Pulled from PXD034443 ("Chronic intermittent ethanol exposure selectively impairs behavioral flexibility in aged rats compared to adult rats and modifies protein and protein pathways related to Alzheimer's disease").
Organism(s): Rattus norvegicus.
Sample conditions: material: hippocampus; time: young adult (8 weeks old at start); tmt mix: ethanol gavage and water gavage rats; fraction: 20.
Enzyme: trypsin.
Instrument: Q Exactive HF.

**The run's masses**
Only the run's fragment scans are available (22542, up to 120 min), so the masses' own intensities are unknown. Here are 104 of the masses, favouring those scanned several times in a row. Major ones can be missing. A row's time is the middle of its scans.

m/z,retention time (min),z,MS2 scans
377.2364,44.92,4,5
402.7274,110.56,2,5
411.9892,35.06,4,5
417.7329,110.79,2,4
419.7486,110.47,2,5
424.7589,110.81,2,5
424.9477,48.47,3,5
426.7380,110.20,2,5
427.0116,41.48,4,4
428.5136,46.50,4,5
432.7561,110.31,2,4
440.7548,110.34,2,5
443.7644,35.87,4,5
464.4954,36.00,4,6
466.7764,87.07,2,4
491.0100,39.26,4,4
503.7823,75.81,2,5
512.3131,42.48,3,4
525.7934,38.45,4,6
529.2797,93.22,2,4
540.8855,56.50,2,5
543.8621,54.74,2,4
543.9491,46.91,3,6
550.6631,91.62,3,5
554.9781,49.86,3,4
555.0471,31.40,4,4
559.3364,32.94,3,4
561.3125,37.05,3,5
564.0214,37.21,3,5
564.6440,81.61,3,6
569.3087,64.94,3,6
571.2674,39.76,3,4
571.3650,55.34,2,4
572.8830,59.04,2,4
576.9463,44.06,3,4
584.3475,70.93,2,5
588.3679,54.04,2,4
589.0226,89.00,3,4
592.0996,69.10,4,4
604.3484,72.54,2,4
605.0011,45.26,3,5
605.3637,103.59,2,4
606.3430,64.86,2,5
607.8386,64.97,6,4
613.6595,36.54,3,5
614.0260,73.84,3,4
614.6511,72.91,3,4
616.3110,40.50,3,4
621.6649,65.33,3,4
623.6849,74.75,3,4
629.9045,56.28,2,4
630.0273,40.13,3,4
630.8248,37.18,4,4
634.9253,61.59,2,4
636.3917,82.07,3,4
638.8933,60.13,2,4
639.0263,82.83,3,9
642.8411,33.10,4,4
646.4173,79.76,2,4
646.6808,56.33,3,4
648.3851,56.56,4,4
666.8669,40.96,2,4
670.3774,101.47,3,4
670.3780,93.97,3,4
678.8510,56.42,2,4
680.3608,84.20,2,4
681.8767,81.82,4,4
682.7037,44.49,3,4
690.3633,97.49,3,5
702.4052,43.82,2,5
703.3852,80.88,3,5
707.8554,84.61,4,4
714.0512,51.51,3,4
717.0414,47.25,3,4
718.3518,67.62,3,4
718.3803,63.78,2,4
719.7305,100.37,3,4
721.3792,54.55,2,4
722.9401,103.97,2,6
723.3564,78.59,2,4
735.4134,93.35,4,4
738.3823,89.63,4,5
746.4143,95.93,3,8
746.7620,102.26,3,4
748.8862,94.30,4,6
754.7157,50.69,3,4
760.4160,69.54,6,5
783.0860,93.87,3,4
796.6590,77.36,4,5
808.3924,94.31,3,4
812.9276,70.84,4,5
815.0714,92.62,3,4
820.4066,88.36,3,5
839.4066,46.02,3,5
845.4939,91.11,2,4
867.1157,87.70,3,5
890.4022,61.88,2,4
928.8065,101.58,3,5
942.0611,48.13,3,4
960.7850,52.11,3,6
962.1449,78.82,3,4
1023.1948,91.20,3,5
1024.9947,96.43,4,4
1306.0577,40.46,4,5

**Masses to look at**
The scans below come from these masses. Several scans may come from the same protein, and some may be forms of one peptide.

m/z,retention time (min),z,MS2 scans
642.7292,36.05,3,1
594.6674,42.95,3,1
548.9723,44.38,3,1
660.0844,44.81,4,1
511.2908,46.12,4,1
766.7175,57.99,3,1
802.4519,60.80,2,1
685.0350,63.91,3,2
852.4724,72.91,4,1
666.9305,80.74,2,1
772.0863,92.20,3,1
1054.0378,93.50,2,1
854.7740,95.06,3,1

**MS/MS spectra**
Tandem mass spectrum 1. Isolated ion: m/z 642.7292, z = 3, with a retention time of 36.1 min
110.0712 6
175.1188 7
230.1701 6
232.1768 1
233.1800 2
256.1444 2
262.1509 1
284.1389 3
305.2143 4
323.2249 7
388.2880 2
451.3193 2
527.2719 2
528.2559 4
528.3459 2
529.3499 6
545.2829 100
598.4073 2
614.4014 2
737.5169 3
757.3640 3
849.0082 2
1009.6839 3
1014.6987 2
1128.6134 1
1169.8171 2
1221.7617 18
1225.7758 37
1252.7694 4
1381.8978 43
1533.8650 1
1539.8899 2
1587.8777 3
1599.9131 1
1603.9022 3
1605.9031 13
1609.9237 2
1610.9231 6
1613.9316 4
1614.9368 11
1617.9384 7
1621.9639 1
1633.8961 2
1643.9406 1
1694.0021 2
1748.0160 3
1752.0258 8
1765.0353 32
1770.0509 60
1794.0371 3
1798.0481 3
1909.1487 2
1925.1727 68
Top candidate: (+304.21)-K(+304.21)K(+304.21)PDPWSR
Probability: 0.99
Source protein: BTB/POZ domain-containing protein 8 (Btbd8, D4A0X3)
Annotated peaks: y4 (545.2829); b4 (1381.8978); y1 (175.1188); y4-NH3 (528.2559); cleaved tag (305.2143); b1 (737.5169); y6 (757.3640); y4-H2O (527.2719); b2 (1169.8171); y2 (262.1509)

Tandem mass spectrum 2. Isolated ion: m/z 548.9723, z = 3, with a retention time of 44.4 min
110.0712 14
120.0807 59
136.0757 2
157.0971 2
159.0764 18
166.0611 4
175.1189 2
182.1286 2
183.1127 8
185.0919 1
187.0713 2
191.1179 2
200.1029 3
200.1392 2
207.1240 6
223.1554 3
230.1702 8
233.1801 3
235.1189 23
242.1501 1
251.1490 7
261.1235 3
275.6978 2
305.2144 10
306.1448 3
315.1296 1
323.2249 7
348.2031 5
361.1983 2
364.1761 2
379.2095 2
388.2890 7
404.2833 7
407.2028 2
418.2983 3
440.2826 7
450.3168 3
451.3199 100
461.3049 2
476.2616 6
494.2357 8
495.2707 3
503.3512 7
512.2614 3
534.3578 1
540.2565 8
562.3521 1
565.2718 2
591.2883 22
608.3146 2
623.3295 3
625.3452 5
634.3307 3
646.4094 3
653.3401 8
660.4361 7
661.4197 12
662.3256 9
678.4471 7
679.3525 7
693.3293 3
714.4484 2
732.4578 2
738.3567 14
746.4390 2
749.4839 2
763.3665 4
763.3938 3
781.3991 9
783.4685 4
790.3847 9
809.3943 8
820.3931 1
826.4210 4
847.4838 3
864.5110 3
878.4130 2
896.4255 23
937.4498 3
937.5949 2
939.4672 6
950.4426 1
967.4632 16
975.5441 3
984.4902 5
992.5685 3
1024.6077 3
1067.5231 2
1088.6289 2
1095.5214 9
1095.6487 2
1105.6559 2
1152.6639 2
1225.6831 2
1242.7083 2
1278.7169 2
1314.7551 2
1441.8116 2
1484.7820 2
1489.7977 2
Top candidate: SAFPHLQDAQVK(+304.21)
Probability: 0.99
Source protein: Exportin-1 (Xpo1, Q80U96)
Annotated peaks: y1 (451.3199); imm(F) (120.0807); PH internal (235.1189); b8 (896.4255); PHLQD internal (591.2883); b2 (159.0764); b9 (967.4632); imm(H) (110.0712); y3-NH3 (661.4197); cleaved tag (305.2144); PHLQDA internal (662.3256); b7 (781.3991); b10 (1095.5214); b6 (653.3401); HLQD internal (494.2357); b5 (540.2565); HL internal (251.1490); y3-H2O (660.4361); y3 (678.4471); PHLQ internal (476.2616); PH-CO internal (207.1240); a9 (939.4672); PHL internal (348.2031); a6 (625.3452); HL-CO internal (223.1554); y6-NH3 (975.5441); FPHL internal (495.2707); b7-H2O (763.3938); y5-NH3 (847.4838); b3 (306.1448); y5 (864.5110); a5 (512.2614); AQ internal (200.1029); y6 (992.5685); y8-NH3 (1225.6831); y4 (749.4839); y7-NH3 (1088.6289); DA internal (187.0713); b8-H2O (878.4130); y8 (1242.7083); y4-NH3 (732.4578); y2^2 (275.6978); y7 (1105.6559); a10 (1067.5231); HLQ internal (379.2095); LQ internal (242.1501); QDA internal (315.1296); b9-NH3 (950.4426)

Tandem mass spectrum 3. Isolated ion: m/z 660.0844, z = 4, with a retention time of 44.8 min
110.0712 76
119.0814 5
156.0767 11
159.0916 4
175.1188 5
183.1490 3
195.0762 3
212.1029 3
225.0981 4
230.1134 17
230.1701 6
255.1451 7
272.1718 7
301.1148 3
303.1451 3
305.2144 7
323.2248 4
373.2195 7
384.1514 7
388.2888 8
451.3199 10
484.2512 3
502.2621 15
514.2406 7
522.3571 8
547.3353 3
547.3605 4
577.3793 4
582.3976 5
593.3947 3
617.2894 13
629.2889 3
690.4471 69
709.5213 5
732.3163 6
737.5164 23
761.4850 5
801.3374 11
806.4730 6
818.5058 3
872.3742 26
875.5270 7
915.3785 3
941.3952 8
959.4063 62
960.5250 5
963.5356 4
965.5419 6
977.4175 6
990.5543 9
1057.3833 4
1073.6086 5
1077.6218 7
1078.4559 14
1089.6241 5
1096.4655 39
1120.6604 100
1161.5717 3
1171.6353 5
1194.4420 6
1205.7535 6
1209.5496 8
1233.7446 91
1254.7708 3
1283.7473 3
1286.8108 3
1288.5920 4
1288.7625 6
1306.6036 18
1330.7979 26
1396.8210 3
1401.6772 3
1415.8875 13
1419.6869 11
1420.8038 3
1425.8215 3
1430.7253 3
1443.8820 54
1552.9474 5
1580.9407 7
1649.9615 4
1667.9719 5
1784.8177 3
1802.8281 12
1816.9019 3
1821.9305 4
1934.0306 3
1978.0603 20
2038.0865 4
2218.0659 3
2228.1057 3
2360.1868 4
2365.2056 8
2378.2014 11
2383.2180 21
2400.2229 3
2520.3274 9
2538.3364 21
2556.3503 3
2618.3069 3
Top candidate: (+304.21)-K(+304.21)PGGGDLPLHSAS(+79.97)DDETPR
Probability: 0.99
Source protein: BTB/POZ domain-containing protein 8 (Btbd8, D4A0X3)
Annotated peaks: b6 (1120.6604); b7 (1233.7446); imm(H) (110.0712); y9-H3PO4 (959.4063); b9 (1443.8820); y10-H3PO4 (1096.4655); b8 (1330.7979); y8-H3PO4 (872.3742); b1 (737.5164); y12-H3PO4 (1306.6036); y4 (502.2621); a9 (1415.8875); y5 (617.2894); y18-H3PO4 (1802.8281); y13-H3PO4 (1419.6869); y7-H3PO4 (801.3374); y11-H3PO4 (1209.5496); y3 (373.2195); PGGGD internal (384.1514); cleaved tag (305.2144); y2 (272.1718); y2-NH3 (255.1451); b10 (1580.9407); y10 (1194.4420); y6 (732.3163); a7 (1205.7535); b11 (1667.9719); a1 (709.5213); a10 (1552.9474); y1 (175.1188); HS internal (225.0981); y9 (1057.3833); b15-H3PO4 (2038.0865); b11-H2O (1649.9615); PGG internal (212.1029); y4-H2O (484.2512)

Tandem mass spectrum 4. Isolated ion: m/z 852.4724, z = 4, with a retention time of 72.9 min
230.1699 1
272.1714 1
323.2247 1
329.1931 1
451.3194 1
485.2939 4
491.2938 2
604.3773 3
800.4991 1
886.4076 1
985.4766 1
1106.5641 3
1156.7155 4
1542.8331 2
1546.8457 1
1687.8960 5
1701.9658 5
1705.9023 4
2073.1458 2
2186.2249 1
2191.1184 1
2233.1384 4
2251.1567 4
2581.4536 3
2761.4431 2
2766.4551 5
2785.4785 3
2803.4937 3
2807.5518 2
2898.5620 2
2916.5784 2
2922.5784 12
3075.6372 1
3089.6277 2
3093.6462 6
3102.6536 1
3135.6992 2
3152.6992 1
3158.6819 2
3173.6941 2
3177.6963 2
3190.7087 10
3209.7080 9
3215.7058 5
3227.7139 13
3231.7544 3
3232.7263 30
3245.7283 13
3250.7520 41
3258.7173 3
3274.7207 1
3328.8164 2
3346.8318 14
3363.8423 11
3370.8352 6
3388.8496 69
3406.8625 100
Top candidate: (+304.21)-WLPVSLRPVYADAAGTALPAARPEDGRPR
Probability: 0.90
Source protein: BTB/POZ domain-containing protein 17 (Btbd17, A6HKJ0)
Annotated peaks: precursor (3406.8625); b28 (3232.7263); b25 (2922.5784); b12 (1701.9658); y17-H2O (1687.8960); b28-NH3 (3215.7058); y17 (1705.9023); y4 (485.2939); y22-H2O (2233.1384); y22 (2251.1567); b7 (1156.7155); y27 (2803.4937); y27-H2O (2785.4785); b2 (604.3773); b22 (2581.4536); y28 (2916.5784); y28-H2O (2898.5620); b27 (3135.6992); b1 (491.2938); b17 (2073.1458); b24 (2807.5518); y2 (272.1714); b18 (2186.2249); b4 (800.4991)

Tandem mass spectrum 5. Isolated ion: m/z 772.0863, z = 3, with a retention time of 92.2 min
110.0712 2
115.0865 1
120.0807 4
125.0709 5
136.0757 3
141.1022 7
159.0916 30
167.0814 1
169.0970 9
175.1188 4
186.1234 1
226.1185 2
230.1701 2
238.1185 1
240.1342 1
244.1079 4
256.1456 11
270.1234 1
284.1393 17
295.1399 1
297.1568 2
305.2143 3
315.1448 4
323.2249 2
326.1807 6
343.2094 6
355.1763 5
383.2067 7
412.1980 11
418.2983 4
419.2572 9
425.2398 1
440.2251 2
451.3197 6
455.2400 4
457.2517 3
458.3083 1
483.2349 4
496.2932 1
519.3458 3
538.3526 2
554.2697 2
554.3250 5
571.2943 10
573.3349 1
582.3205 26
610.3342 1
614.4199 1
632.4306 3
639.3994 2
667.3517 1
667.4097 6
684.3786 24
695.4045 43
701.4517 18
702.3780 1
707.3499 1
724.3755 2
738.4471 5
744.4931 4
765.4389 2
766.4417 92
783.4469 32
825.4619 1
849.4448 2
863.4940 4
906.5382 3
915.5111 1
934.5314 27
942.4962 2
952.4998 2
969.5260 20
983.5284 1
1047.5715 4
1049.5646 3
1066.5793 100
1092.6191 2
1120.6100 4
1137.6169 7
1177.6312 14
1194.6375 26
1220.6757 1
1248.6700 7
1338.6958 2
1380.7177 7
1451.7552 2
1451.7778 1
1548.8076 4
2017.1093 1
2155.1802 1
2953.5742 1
Top candidate: (+304.21)-NYLAPAWGAPWVINNPAR
Probability: 0.99
Source protein: BTB/POZ domain-containing protein 17 (Btbd17, A6HKJ0)
Annotated peaks: y9 (1066.5793); b4 (766.4417); b3 (695.4045); y7 (783.4469); imm(W) (159.0916); b6 (934.5314); y11 (1194.6375); b2 (582.3205); y6 (684.3786); y8 (969.5260); PW internal (284.1393); b8 (1177.6312); PW-CO internal (256.1456); PAWG internal (412.1980); y5 (571.2943); b1 (419.2572); AP internal (169.0970); y12 (1380.7177); y10 (1137.6169); PWV internal (383.2067); b9 (1248.6700); AP-CO internal (141.1022); y3-NH3 (326.1807); y3 (343.2094); a3 (667.4097); a2 (554.3250); PAW internal (355.1763); a4 (738.4471); y1 (175.1188); y14 (1548.8076); b7 (1120.6100); PAWGA internal (483.2349); AWG internal (315.1448); b5 (863.4940); WG internal (244.1079); a6 (906.5382); imm(Y) (136.0757); cleaved tag (305.2143); y4 (457.2517); y13 (1451.7552); y5-NH3 (554.2697); GAP internal (226.1185); y4-NH3 (440.2251); y8-NH3 (952.4998); PWVINN internal (724.3755); a7 (1092.6191); PWVI internal (496.2932); APA internal (240.1342); PWVIN internal (610.3342); a9 (1220.6757); y6-NH3 (667.3517)

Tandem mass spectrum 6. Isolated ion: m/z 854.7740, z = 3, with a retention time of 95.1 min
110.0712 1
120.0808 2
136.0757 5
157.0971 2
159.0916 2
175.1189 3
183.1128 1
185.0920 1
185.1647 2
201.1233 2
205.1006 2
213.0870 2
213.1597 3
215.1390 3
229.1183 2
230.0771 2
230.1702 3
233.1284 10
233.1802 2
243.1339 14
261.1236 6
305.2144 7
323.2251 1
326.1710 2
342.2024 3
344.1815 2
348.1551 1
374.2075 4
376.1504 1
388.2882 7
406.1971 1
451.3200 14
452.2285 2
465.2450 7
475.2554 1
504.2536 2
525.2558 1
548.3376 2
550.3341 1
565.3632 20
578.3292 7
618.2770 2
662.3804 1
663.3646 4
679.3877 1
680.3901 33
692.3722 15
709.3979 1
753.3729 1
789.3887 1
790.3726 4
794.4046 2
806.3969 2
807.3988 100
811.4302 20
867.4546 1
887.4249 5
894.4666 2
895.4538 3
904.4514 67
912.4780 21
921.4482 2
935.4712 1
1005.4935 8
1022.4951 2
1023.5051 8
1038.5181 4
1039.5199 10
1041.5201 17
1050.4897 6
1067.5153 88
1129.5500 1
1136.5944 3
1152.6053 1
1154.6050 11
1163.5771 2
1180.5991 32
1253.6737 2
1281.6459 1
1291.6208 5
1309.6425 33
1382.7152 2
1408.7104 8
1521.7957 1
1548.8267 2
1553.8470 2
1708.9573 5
Top candidate: (+304.21)-C(+57.02)INDPYLEVLETMDNK(+304.21)
Probability: 0.99
Source protein: Chloride channel protein (Clcn6, A6IU39)
Annotated peaks: b4 (807.3988); b6 (1067.5153); b5 (904.4514); y3 (680.3901); b8 (1309.6425); b7 (1180.5991); y5 (912.4780); y2 (565.3632); y4 (811.4302); y6 (1041.5201); b3 (692.3722); y1 (451.3200); LE internal (243.1339); y7 (1154.6050); PY-CO internal (233.1284); a6 (1039.5199); y6-H2O (1023.5051); b9 (1408.7104); b2 (578.3292); cleaved tag (305.2144); b1 (465.2450); PY internal (261.1236); b6-NH3 (1050.4897); imm(Y) (136.0757); b5-NH3 (887.4249); b8-H2O (1291.6208); y3-NH3 (663.3646); b4-NH3 (790.3726); PYL internal (374.2075); LEV internal (342.2024); y7-H2O (1136.5944); y5-NH3 (895.4538); VL internal (213.1597); LE-CO internal (215.1390); VL-CO internal (185.1647); y8 (1253.6737); LET-H2O internal (326.1710); y2-NH3 (548.3376); DP internal (213.0870); y5-H2O (894.4666); EV-CO internal (201.1233); EV internal (229.1183); LET internal (344.1815); b7-NH3 (1163.5771); y4-NH3 (794.4046); y9 (1382.7152); ND internal (230.0771); DP-CO internal (185.0920); a7 (1152.6053); DPY internal (376.1504); YLE internal (406.1971); a8 (1281.6459); b4-H2O (789.3887); y3-H2O (662.3804); a2 (550.3341); b10 (1521.7957)

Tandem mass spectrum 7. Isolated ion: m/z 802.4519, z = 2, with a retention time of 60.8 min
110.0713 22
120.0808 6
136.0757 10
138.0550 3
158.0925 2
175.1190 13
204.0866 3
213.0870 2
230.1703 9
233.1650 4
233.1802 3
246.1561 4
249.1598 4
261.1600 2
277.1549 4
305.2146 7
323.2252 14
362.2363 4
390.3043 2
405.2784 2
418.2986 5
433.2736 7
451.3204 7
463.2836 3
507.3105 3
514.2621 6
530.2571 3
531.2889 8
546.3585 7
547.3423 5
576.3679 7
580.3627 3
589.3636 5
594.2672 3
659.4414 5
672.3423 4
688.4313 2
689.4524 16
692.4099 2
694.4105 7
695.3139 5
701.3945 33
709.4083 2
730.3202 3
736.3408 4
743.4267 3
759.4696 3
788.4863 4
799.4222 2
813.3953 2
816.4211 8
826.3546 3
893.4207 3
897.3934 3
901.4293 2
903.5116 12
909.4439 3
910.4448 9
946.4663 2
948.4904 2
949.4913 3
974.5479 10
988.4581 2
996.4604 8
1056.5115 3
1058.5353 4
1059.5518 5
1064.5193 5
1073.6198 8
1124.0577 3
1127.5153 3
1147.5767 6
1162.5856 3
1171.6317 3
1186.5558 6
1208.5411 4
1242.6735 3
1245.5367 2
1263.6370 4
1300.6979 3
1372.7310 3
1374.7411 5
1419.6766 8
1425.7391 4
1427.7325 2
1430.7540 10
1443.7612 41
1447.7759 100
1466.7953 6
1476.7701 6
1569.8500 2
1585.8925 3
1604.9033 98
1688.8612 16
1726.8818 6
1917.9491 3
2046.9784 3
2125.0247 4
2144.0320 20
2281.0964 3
Top candidate: (+304.21)-GAILEDAVPSTAR
Probability: 0.99
Source protein: Signal-induced proliferation-associated 1-like protein 2 (Sipa1l2, Q5JCS6)
Annotated peaks: y7 (701.3945); y1 (175.1190); b6 (903.5116); b7 (974.5479); y8 (816.4211); y5 (531.2889); b8 (1073.6198); cleaved tag (305.2146); b3 (546.3585); b2 (433.2736); y5-NH3 (514.2621); b4 (659.4414); b1 (362.2363); b5 (788.4863); y2 (246.1561); y11 (1171.6317); y12 (1242.6735); a2 (405.2784); y1-NH3 (158.0925)

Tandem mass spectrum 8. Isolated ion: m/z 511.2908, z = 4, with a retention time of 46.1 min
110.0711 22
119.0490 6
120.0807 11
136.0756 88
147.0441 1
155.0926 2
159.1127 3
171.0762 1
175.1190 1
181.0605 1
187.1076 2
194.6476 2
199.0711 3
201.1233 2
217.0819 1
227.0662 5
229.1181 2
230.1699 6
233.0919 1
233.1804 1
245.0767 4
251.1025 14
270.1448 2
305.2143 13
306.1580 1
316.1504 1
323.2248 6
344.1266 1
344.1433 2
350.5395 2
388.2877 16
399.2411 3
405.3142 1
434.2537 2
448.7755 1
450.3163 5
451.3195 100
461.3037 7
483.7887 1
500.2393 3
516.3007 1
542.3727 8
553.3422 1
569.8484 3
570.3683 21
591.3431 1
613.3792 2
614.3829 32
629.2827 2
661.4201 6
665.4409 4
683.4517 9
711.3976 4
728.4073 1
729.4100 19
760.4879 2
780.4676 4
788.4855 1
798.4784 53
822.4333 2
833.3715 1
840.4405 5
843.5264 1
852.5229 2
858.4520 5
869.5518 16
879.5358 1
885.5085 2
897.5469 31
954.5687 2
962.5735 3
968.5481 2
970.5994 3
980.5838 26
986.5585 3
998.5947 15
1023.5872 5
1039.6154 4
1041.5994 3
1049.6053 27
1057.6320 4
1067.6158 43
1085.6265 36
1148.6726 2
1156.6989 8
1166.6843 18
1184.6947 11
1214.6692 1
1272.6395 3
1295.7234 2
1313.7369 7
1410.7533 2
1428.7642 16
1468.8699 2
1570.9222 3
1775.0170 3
Top candidate: HK(+304.21)LDVTSVEDYK(+304.21)
Probability: 0.99
Source protein: T-complex protein 1 subunit epsilon (Cct5, Q68FQ0)
Annotated peaks: y1 (451.3195); imm(Y) (136.0756); b4 (798.4784); b7-H2O (1067.6158); b7 (1085.6265); y2 (614.3829); b5 (897.5469); b6-H2O (980.5838); imm(H) (110.0711); b2 (570.3683); y3 (729.4100); b8-H2O (1166.6843); b10 (1428.7642); a5 (869.5518); b6 (998.5947); cleaved tag (305.2143); b8 (1184.6947); b3 (683.4517); a8 (1156.6989); a2 (542.3727); b9 (1313.7369); K(+304.21)LD internal (661.4201); ED-H2O internal (227.0662); y4-H2O (840.4405); y4 (858.4520); a7 (1057.6320); y3-H2O (711.3976); b4-H2O (780.4676); b3-H2O (665.4409); ED internal (245.0767); SV-CO internal (159.1127); a6 (970.5994); SV internal (187.1076); LD internal (229.1181); b10-H2O (1410.7533); b9-H2O (1295.7234); K(+304.21)LDV internal (760.4879); VED internal (344.1433); VT internal (201.1233); b5-H2O (879.5358); ED-CO internal (217.0819); b2-NH3 (553.3422); DVT internal (316.1504)

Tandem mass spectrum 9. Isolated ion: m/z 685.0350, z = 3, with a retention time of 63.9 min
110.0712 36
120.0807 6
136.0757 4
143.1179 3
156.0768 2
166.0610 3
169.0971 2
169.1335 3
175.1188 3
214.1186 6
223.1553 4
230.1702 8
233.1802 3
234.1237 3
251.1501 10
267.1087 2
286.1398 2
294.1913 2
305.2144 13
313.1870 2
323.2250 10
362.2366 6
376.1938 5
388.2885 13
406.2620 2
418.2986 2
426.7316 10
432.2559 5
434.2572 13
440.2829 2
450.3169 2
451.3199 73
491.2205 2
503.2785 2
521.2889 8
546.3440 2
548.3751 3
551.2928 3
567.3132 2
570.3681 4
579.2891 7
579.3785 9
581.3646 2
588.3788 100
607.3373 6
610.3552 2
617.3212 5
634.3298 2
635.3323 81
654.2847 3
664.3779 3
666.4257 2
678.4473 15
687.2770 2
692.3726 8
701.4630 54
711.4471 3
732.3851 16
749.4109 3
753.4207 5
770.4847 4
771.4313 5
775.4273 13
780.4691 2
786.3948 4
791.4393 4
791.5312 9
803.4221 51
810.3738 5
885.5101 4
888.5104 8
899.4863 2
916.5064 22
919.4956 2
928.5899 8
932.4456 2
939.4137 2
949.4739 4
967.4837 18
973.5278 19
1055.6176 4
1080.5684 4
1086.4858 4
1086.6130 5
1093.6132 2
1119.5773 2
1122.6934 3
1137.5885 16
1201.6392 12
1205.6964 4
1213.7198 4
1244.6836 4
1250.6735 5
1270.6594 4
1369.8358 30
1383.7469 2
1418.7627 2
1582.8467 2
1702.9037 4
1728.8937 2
Top candidate: (+304.21)-ESNPALGIDC(+47.98)LHK(+304.21)
Probability: 0.90
Source protein: T-complex protein 1 subunit epsilon (Cct5, Q68FQ0)
Annotated peaks: y2 (588.3788); b3 (635.3323); y1 (451.3199); y3 (701.4630); b5 (803.4221); imm(H) (110.0712); b6 (916.5064); b7 (973.5278); y5 (967.4837); y7 (1137.5885); b4 (732.3851); a5 (775.4273); b1 (434.2572); cleaved tag (305.2144); b9 (1201.6392); y4^2 (426.7316); LH internal (251.1501); b2 (521.2889); a6 (888.5104); a3 (607.3373); b3-H2O (617.3212); y8 (1250.6735); b8 (1086.6130); y2-H2O (570.3681); LH-CO internal (223.1553); y5-H2O (949.4739); y6 (1080.5684); b5-NH3 (786.3948); PA internal (169.0971); y10 (1418.7627); GID internal (286.1398); y7-H2O (1119.5773); a1 (406.2620); b6-NH3 (899.4863); PALGID internal (567.3132); b2-H2O (503.2785)

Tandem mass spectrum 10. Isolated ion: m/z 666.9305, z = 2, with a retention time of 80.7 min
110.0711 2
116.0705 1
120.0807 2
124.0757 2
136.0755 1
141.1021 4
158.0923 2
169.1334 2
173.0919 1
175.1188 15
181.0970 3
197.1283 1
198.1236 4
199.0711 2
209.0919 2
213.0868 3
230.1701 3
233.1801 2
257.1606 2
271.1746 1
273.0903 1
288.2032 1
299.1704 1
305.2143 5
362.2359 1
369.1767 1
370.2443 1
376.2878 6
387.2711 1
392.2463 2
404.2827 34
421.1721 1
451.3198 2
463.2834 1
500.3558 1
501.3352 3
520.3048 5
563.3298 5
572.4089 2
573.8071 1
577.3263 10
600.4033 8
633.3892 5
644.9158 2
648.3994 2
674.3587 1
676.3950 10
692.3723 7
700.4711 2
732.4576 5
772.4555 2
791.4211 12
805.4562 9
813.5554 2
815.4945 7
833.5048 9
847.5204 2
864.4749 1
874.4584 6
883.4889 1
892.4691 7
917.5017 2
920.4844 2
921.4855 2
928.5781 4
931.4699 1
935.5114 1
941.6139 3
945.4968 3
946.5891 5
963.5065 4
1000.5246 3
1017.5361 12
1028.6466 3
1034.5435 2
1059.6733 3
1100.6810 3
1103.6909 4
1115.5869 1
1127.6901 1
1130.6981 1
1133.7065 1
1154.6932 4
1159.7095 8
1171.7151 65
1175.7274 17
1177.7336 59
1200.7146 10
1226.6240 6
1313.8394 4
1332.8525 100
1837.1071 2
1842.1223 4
Top candidate: (+304.21)-SQLVTLLVR
Probability: 0.90
Source protein: Chloride channel protein (Clcn6, A6IU39)
Annotated peaks: precursor (1332.8525); y1 (175.1188); b5 (833.5048); b5-H2O (815.4945); b4 (732.4576); cleaved tag (305.2143); b3 (633.3892); b2 (520.3048); b6 (946.5891); b6-H2O (928.5781); y8 (941.6139); b7 (1059.6733); b1 (392.2463); y1-NH3 (158.0923); y7 (813.5554); y6 (700.4711); y2-NH3 (257.1606); y3-NH3 (370.2443); y3 (387.2711); y4 (500.3558)

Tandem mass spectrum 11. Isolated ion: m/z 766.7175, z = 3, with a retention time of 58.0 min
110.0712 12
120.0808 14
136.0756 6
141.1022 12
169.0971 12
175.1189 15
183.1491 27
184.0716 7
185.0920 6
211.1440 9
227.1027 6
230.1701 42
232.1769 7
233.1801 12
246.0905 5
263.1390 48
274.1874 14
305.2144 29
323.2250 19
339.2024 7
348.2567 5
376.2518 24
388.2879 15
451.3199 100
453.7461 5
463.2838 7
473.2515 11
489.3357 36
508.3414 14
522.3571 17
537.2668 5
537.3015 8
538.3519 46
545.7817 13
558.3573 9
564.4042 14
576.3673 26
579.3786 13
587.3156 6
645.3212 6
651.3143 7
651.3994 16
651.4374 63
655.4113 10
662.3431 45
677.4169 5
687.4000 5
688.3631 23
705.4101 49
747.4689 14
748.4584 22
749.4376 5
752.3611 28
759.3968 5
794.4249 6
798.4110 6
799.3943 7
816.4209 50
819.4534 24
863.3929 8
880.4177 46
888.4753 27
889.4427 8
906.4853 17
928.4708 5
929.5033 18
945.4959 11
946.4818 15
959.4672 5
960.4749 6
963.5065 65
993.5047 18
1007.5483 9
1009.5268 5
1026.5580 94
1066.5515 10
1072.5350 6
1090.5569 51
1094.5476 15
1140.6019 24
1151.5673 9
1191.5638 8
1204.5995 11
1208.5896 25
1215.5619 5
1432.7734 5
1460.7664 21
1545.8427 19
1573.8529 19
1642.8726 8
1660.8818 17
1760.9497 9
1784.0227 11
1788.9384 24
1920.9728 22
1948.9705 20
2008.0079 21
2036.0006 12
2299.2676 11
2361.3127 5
Top candidate: (+304.21)-ALSENSGMNPIQTM(+15.99)TEVR
Probability: 0.99
Source protein: T-complex protein 1 subunit epsilon (Cct5, Q68FQ0)
Annotated peaks: y9-CH4SO (1026.5580); b7 (963.5065); y9 (1090.5569); y7-CH4SO (816.4209); b4 (705.4101); y7 (880.4177); b2 (489.3357); cleaved tag (305.2144); y6 (752.3611); b6-H2O (888.4753); b3 (576.3673); b9 (1208.5896); y10-CH4SO (1140.6019); b1 (376.2518); b5 (819.4534); y6-CH4SO (688.3631); y8-CH4SO (929.5033); y8 (993.5047); b6 (906.4853); y1 (175.1189); b7-NH3 (946.4818); b8 (1094.5476); y2 (274.1874); y9^2 (545.7817); y10 (1204.5995); b7-H2O (945.4959); a8 (1066.5515); b3-H2O (558.3573); b9-NH3 (1191.5638); y7-NH3 (863.3929); y5 (651.3143); PIQ internal (339.2024); y5-CH4SO (587.3156); a4 (677.4169); a1 (348.2567); b4-H2O (687.4000); y9-NH3^2 (537.2668)

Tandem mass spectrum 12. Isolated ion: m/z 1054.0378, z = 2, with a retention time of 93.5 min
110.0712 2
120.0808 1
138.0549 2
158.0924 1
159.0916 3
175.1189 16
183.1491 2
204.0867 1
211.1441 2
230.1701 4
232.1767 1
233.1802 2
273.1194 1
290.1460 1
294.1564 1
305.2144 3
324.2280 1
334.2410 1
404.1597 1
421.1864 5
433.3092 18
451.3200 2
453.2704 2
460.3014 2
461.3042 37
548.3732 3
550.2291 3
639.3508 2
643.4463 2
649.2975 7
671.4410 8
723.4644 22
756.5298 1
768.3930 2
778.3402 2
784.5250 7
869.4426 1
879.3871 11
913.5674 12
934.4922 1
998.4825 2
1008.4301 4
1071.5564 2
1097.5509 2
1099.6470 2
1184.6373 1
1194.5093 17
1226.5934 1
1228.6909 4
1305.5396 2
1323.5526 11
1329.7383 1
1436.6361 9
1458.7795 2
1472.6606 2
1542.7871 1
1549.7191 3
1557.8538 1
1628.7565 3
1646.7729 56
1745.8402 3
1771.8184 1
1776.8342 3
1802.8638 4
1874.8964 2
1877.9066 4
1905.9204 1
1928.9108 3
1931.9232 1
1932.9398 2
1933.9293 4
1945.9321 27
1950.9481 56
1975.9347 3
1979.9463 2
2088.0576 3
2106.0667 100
Top candidate: (+304.21)-GVPLLEWETEVEMDR
Probability: 0.99
Source protein: Chloride channel protein (Clcn6, A6IU39)
Annotated peaks: y13 (1646.7729); b2 (461.3042); a2 (433.3092); y9 (1194.5093); y1 (175.1189); b6 (913.5674); y10 (1323.5526); y7 (879.3871); y11 (1436.6361); b4 (671.4410); y5 (649.2975); b5 (784.5250); y3 (421.1864); y8 (1008.4301); b8 (1228.6909); y14 (1745.8402); y13-H2O (1628.7565); y12 (1549.7191); y4 (550.2291); cleaved tag (305.2144); imm(W) (159.0916); PLLE internal (453.2704); a4 (643.4463); PLLEWE internal (768.3930); b10 (1458.7795); b7 (1099.6470); y6 (778.3402); y10-H2O (1305.5396); PL internal (211.1441); PLLEW internal (639.3508); PL-CO internal (183.1491); y3-NH3 (404.1597); PLL internal (324.2280); y2-NH3 (273.1194); y1-NH3 (158.0924); b9 (1329.7383); b11 (1557.8538); a5 (756.5298); y2 (290.1460); a1 (334.2410)
Probable second peptide in the scan: (+304.21)-TPGTWSHITEQIGMFSFTGLNPK(+304.21) (3+, m/z 1053.23): y1 (451.3200); y2 (548.3732); b6 (934.4922); b7 (1071.5564); b8 (1184.6373); b11 (1542.7871)

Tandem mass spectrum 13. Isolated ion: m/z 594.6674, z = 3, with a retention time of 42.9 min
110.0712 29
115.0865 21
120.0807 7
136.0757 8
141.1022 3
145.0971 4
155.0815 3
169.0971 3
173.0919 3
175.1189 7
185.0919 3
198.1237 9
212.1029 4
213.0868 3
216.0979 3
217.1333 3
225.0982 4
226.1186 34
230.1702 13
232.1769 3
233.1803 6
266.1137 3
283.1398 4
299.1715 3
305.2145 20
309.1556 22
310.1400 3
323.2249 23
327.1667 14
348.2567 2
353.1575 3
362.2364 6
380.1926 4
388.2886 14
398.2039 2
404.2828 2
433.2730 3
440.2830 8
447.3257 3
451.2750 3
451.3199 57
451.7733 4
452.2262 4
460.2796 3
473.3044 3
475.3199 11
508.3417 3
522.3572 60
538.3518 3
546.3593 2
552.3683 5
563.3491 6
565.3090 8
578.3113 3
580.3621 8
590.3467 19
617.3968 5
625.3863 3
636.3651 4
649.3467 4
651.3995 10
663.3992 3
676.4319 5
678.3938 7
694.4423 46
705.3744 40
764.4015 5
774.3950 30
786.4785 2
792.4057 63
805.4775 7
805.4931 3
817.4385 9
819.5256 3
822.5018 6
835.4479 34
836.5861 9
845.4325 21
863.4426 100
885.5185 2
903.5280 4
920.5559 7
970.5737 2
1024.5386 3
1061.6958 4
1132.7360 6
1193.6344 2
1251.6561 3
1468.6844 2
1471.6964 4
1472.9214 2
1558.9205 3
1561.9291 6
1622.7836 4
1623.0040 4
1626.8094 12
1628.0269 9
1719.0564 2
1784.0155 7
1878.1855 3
Top candidate: (+304.21)-GLN(+0.98)DSAPQTAAK(+304.21)
Probability: 0.99
Source protein: BTB/POZ domain-containing protein 8 (Btbd8, D4A0X3)
Annotated peaks: b6 (863.4426); b5 (792.4057); y2 (522.3572); y1 (451.3199); y4 (694.4423); b4 (705.3744); PQ internal (226.1186); a6 (835.4479); b5-H2O (774.3950); PQT-H2O internal (309.1556); b6-H2O (845.4325); cleaved tag (305.2145); b3 (590.3467); PQT internal (327.1667); b2 (475.3199); PQ-CO internal (198.1237); y5-NH3 (805.4775); y5 (822.5018); b1 (362.2364); y4-H2O (676.4319); TA-CO internal (145.0971); y6-H2O^2 (451.2750); TA internal (173.0919); AP internal (169.0971); AP-CO internal (141.1022); y6^2 (460.2796); a2 (447.3257); TA-H2O internal (155.0815); APQT internal (398.2039)

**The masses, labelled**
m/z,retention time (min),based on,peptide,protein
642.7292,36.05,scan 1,(+304.21)-K(+304.21)K(+304.21)PDPWSR,Btbd8
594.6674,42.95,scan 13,(+304.21)-GLN(+0.98)DSAPQTAAK(+304.21),Btbd8
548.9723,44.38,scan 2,SAFPHLQDAQVK(+304.21),Xpo1
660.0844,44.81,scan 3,(+304.21)-K(+304.21)PGGGDLPLHSAS(+79.97)DDETPR,Btbd8
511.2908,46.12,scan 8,HK(+304.21)LDVTSVEDYK(+304.21),Cct5
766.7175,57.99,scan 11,(+304.21)-ALSENSGMNPIQTM(+15.99)TEVR,Cct5
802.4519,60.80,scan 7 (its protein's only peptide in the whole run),(+304.21)-GAILEDAVPSTAR,Sipa1l2 (rests on one peptide)
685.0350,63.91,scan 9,(+304.21)-ESNPALGIDC(+47.98)LHK(+304.21),Cct5
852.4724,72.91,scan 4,(+304.21)-WLPVSLRPVYADAAGTALPAARPEDGRPR,Btbd17
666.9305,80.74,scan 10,(+304.21)-SQLVTLLVR,Clcn6
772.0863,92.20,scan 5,(+304.21)-NYLAPAWGAPWVINNPAR,Btbd17
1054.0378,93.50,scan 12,(+304.21)-GVPLLEWETEVEMDR,Clcn6
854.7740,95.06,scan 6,(+304.21)-C(+57.02)INDPYLEVLETMDNK(+304.21),Clcn6

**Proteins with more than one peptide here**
- Scans 1, 3 and 13: 3 peptides of BTB/POZ domain-containing protein 8 (Btbd8, D4A0X3). These scans cover residues 809-820 and 1283-1309 of its 1749 residues.
- Scans 4 and 5: 2 peptides of BTB/POZ domain-containing protein 17 (Btbd17, A6HKJ0). These scans cover residues 344-361 and 393-421 of its 507 residues.
- Scans 6, 10 and 12: 3 peptides of Chloride channel protein (Clcn6, A6IU39). These scans cover residues 56-71, 585-599 and 749-757 of its 870 residues.
- Scans 8, 9 and 11: 3 peptides of T-complex protein 1 subunit epsilon (Cct5, Q68FQ0). These scans cover residues 264-275, 461-478 and 484-496 of its 541 residues.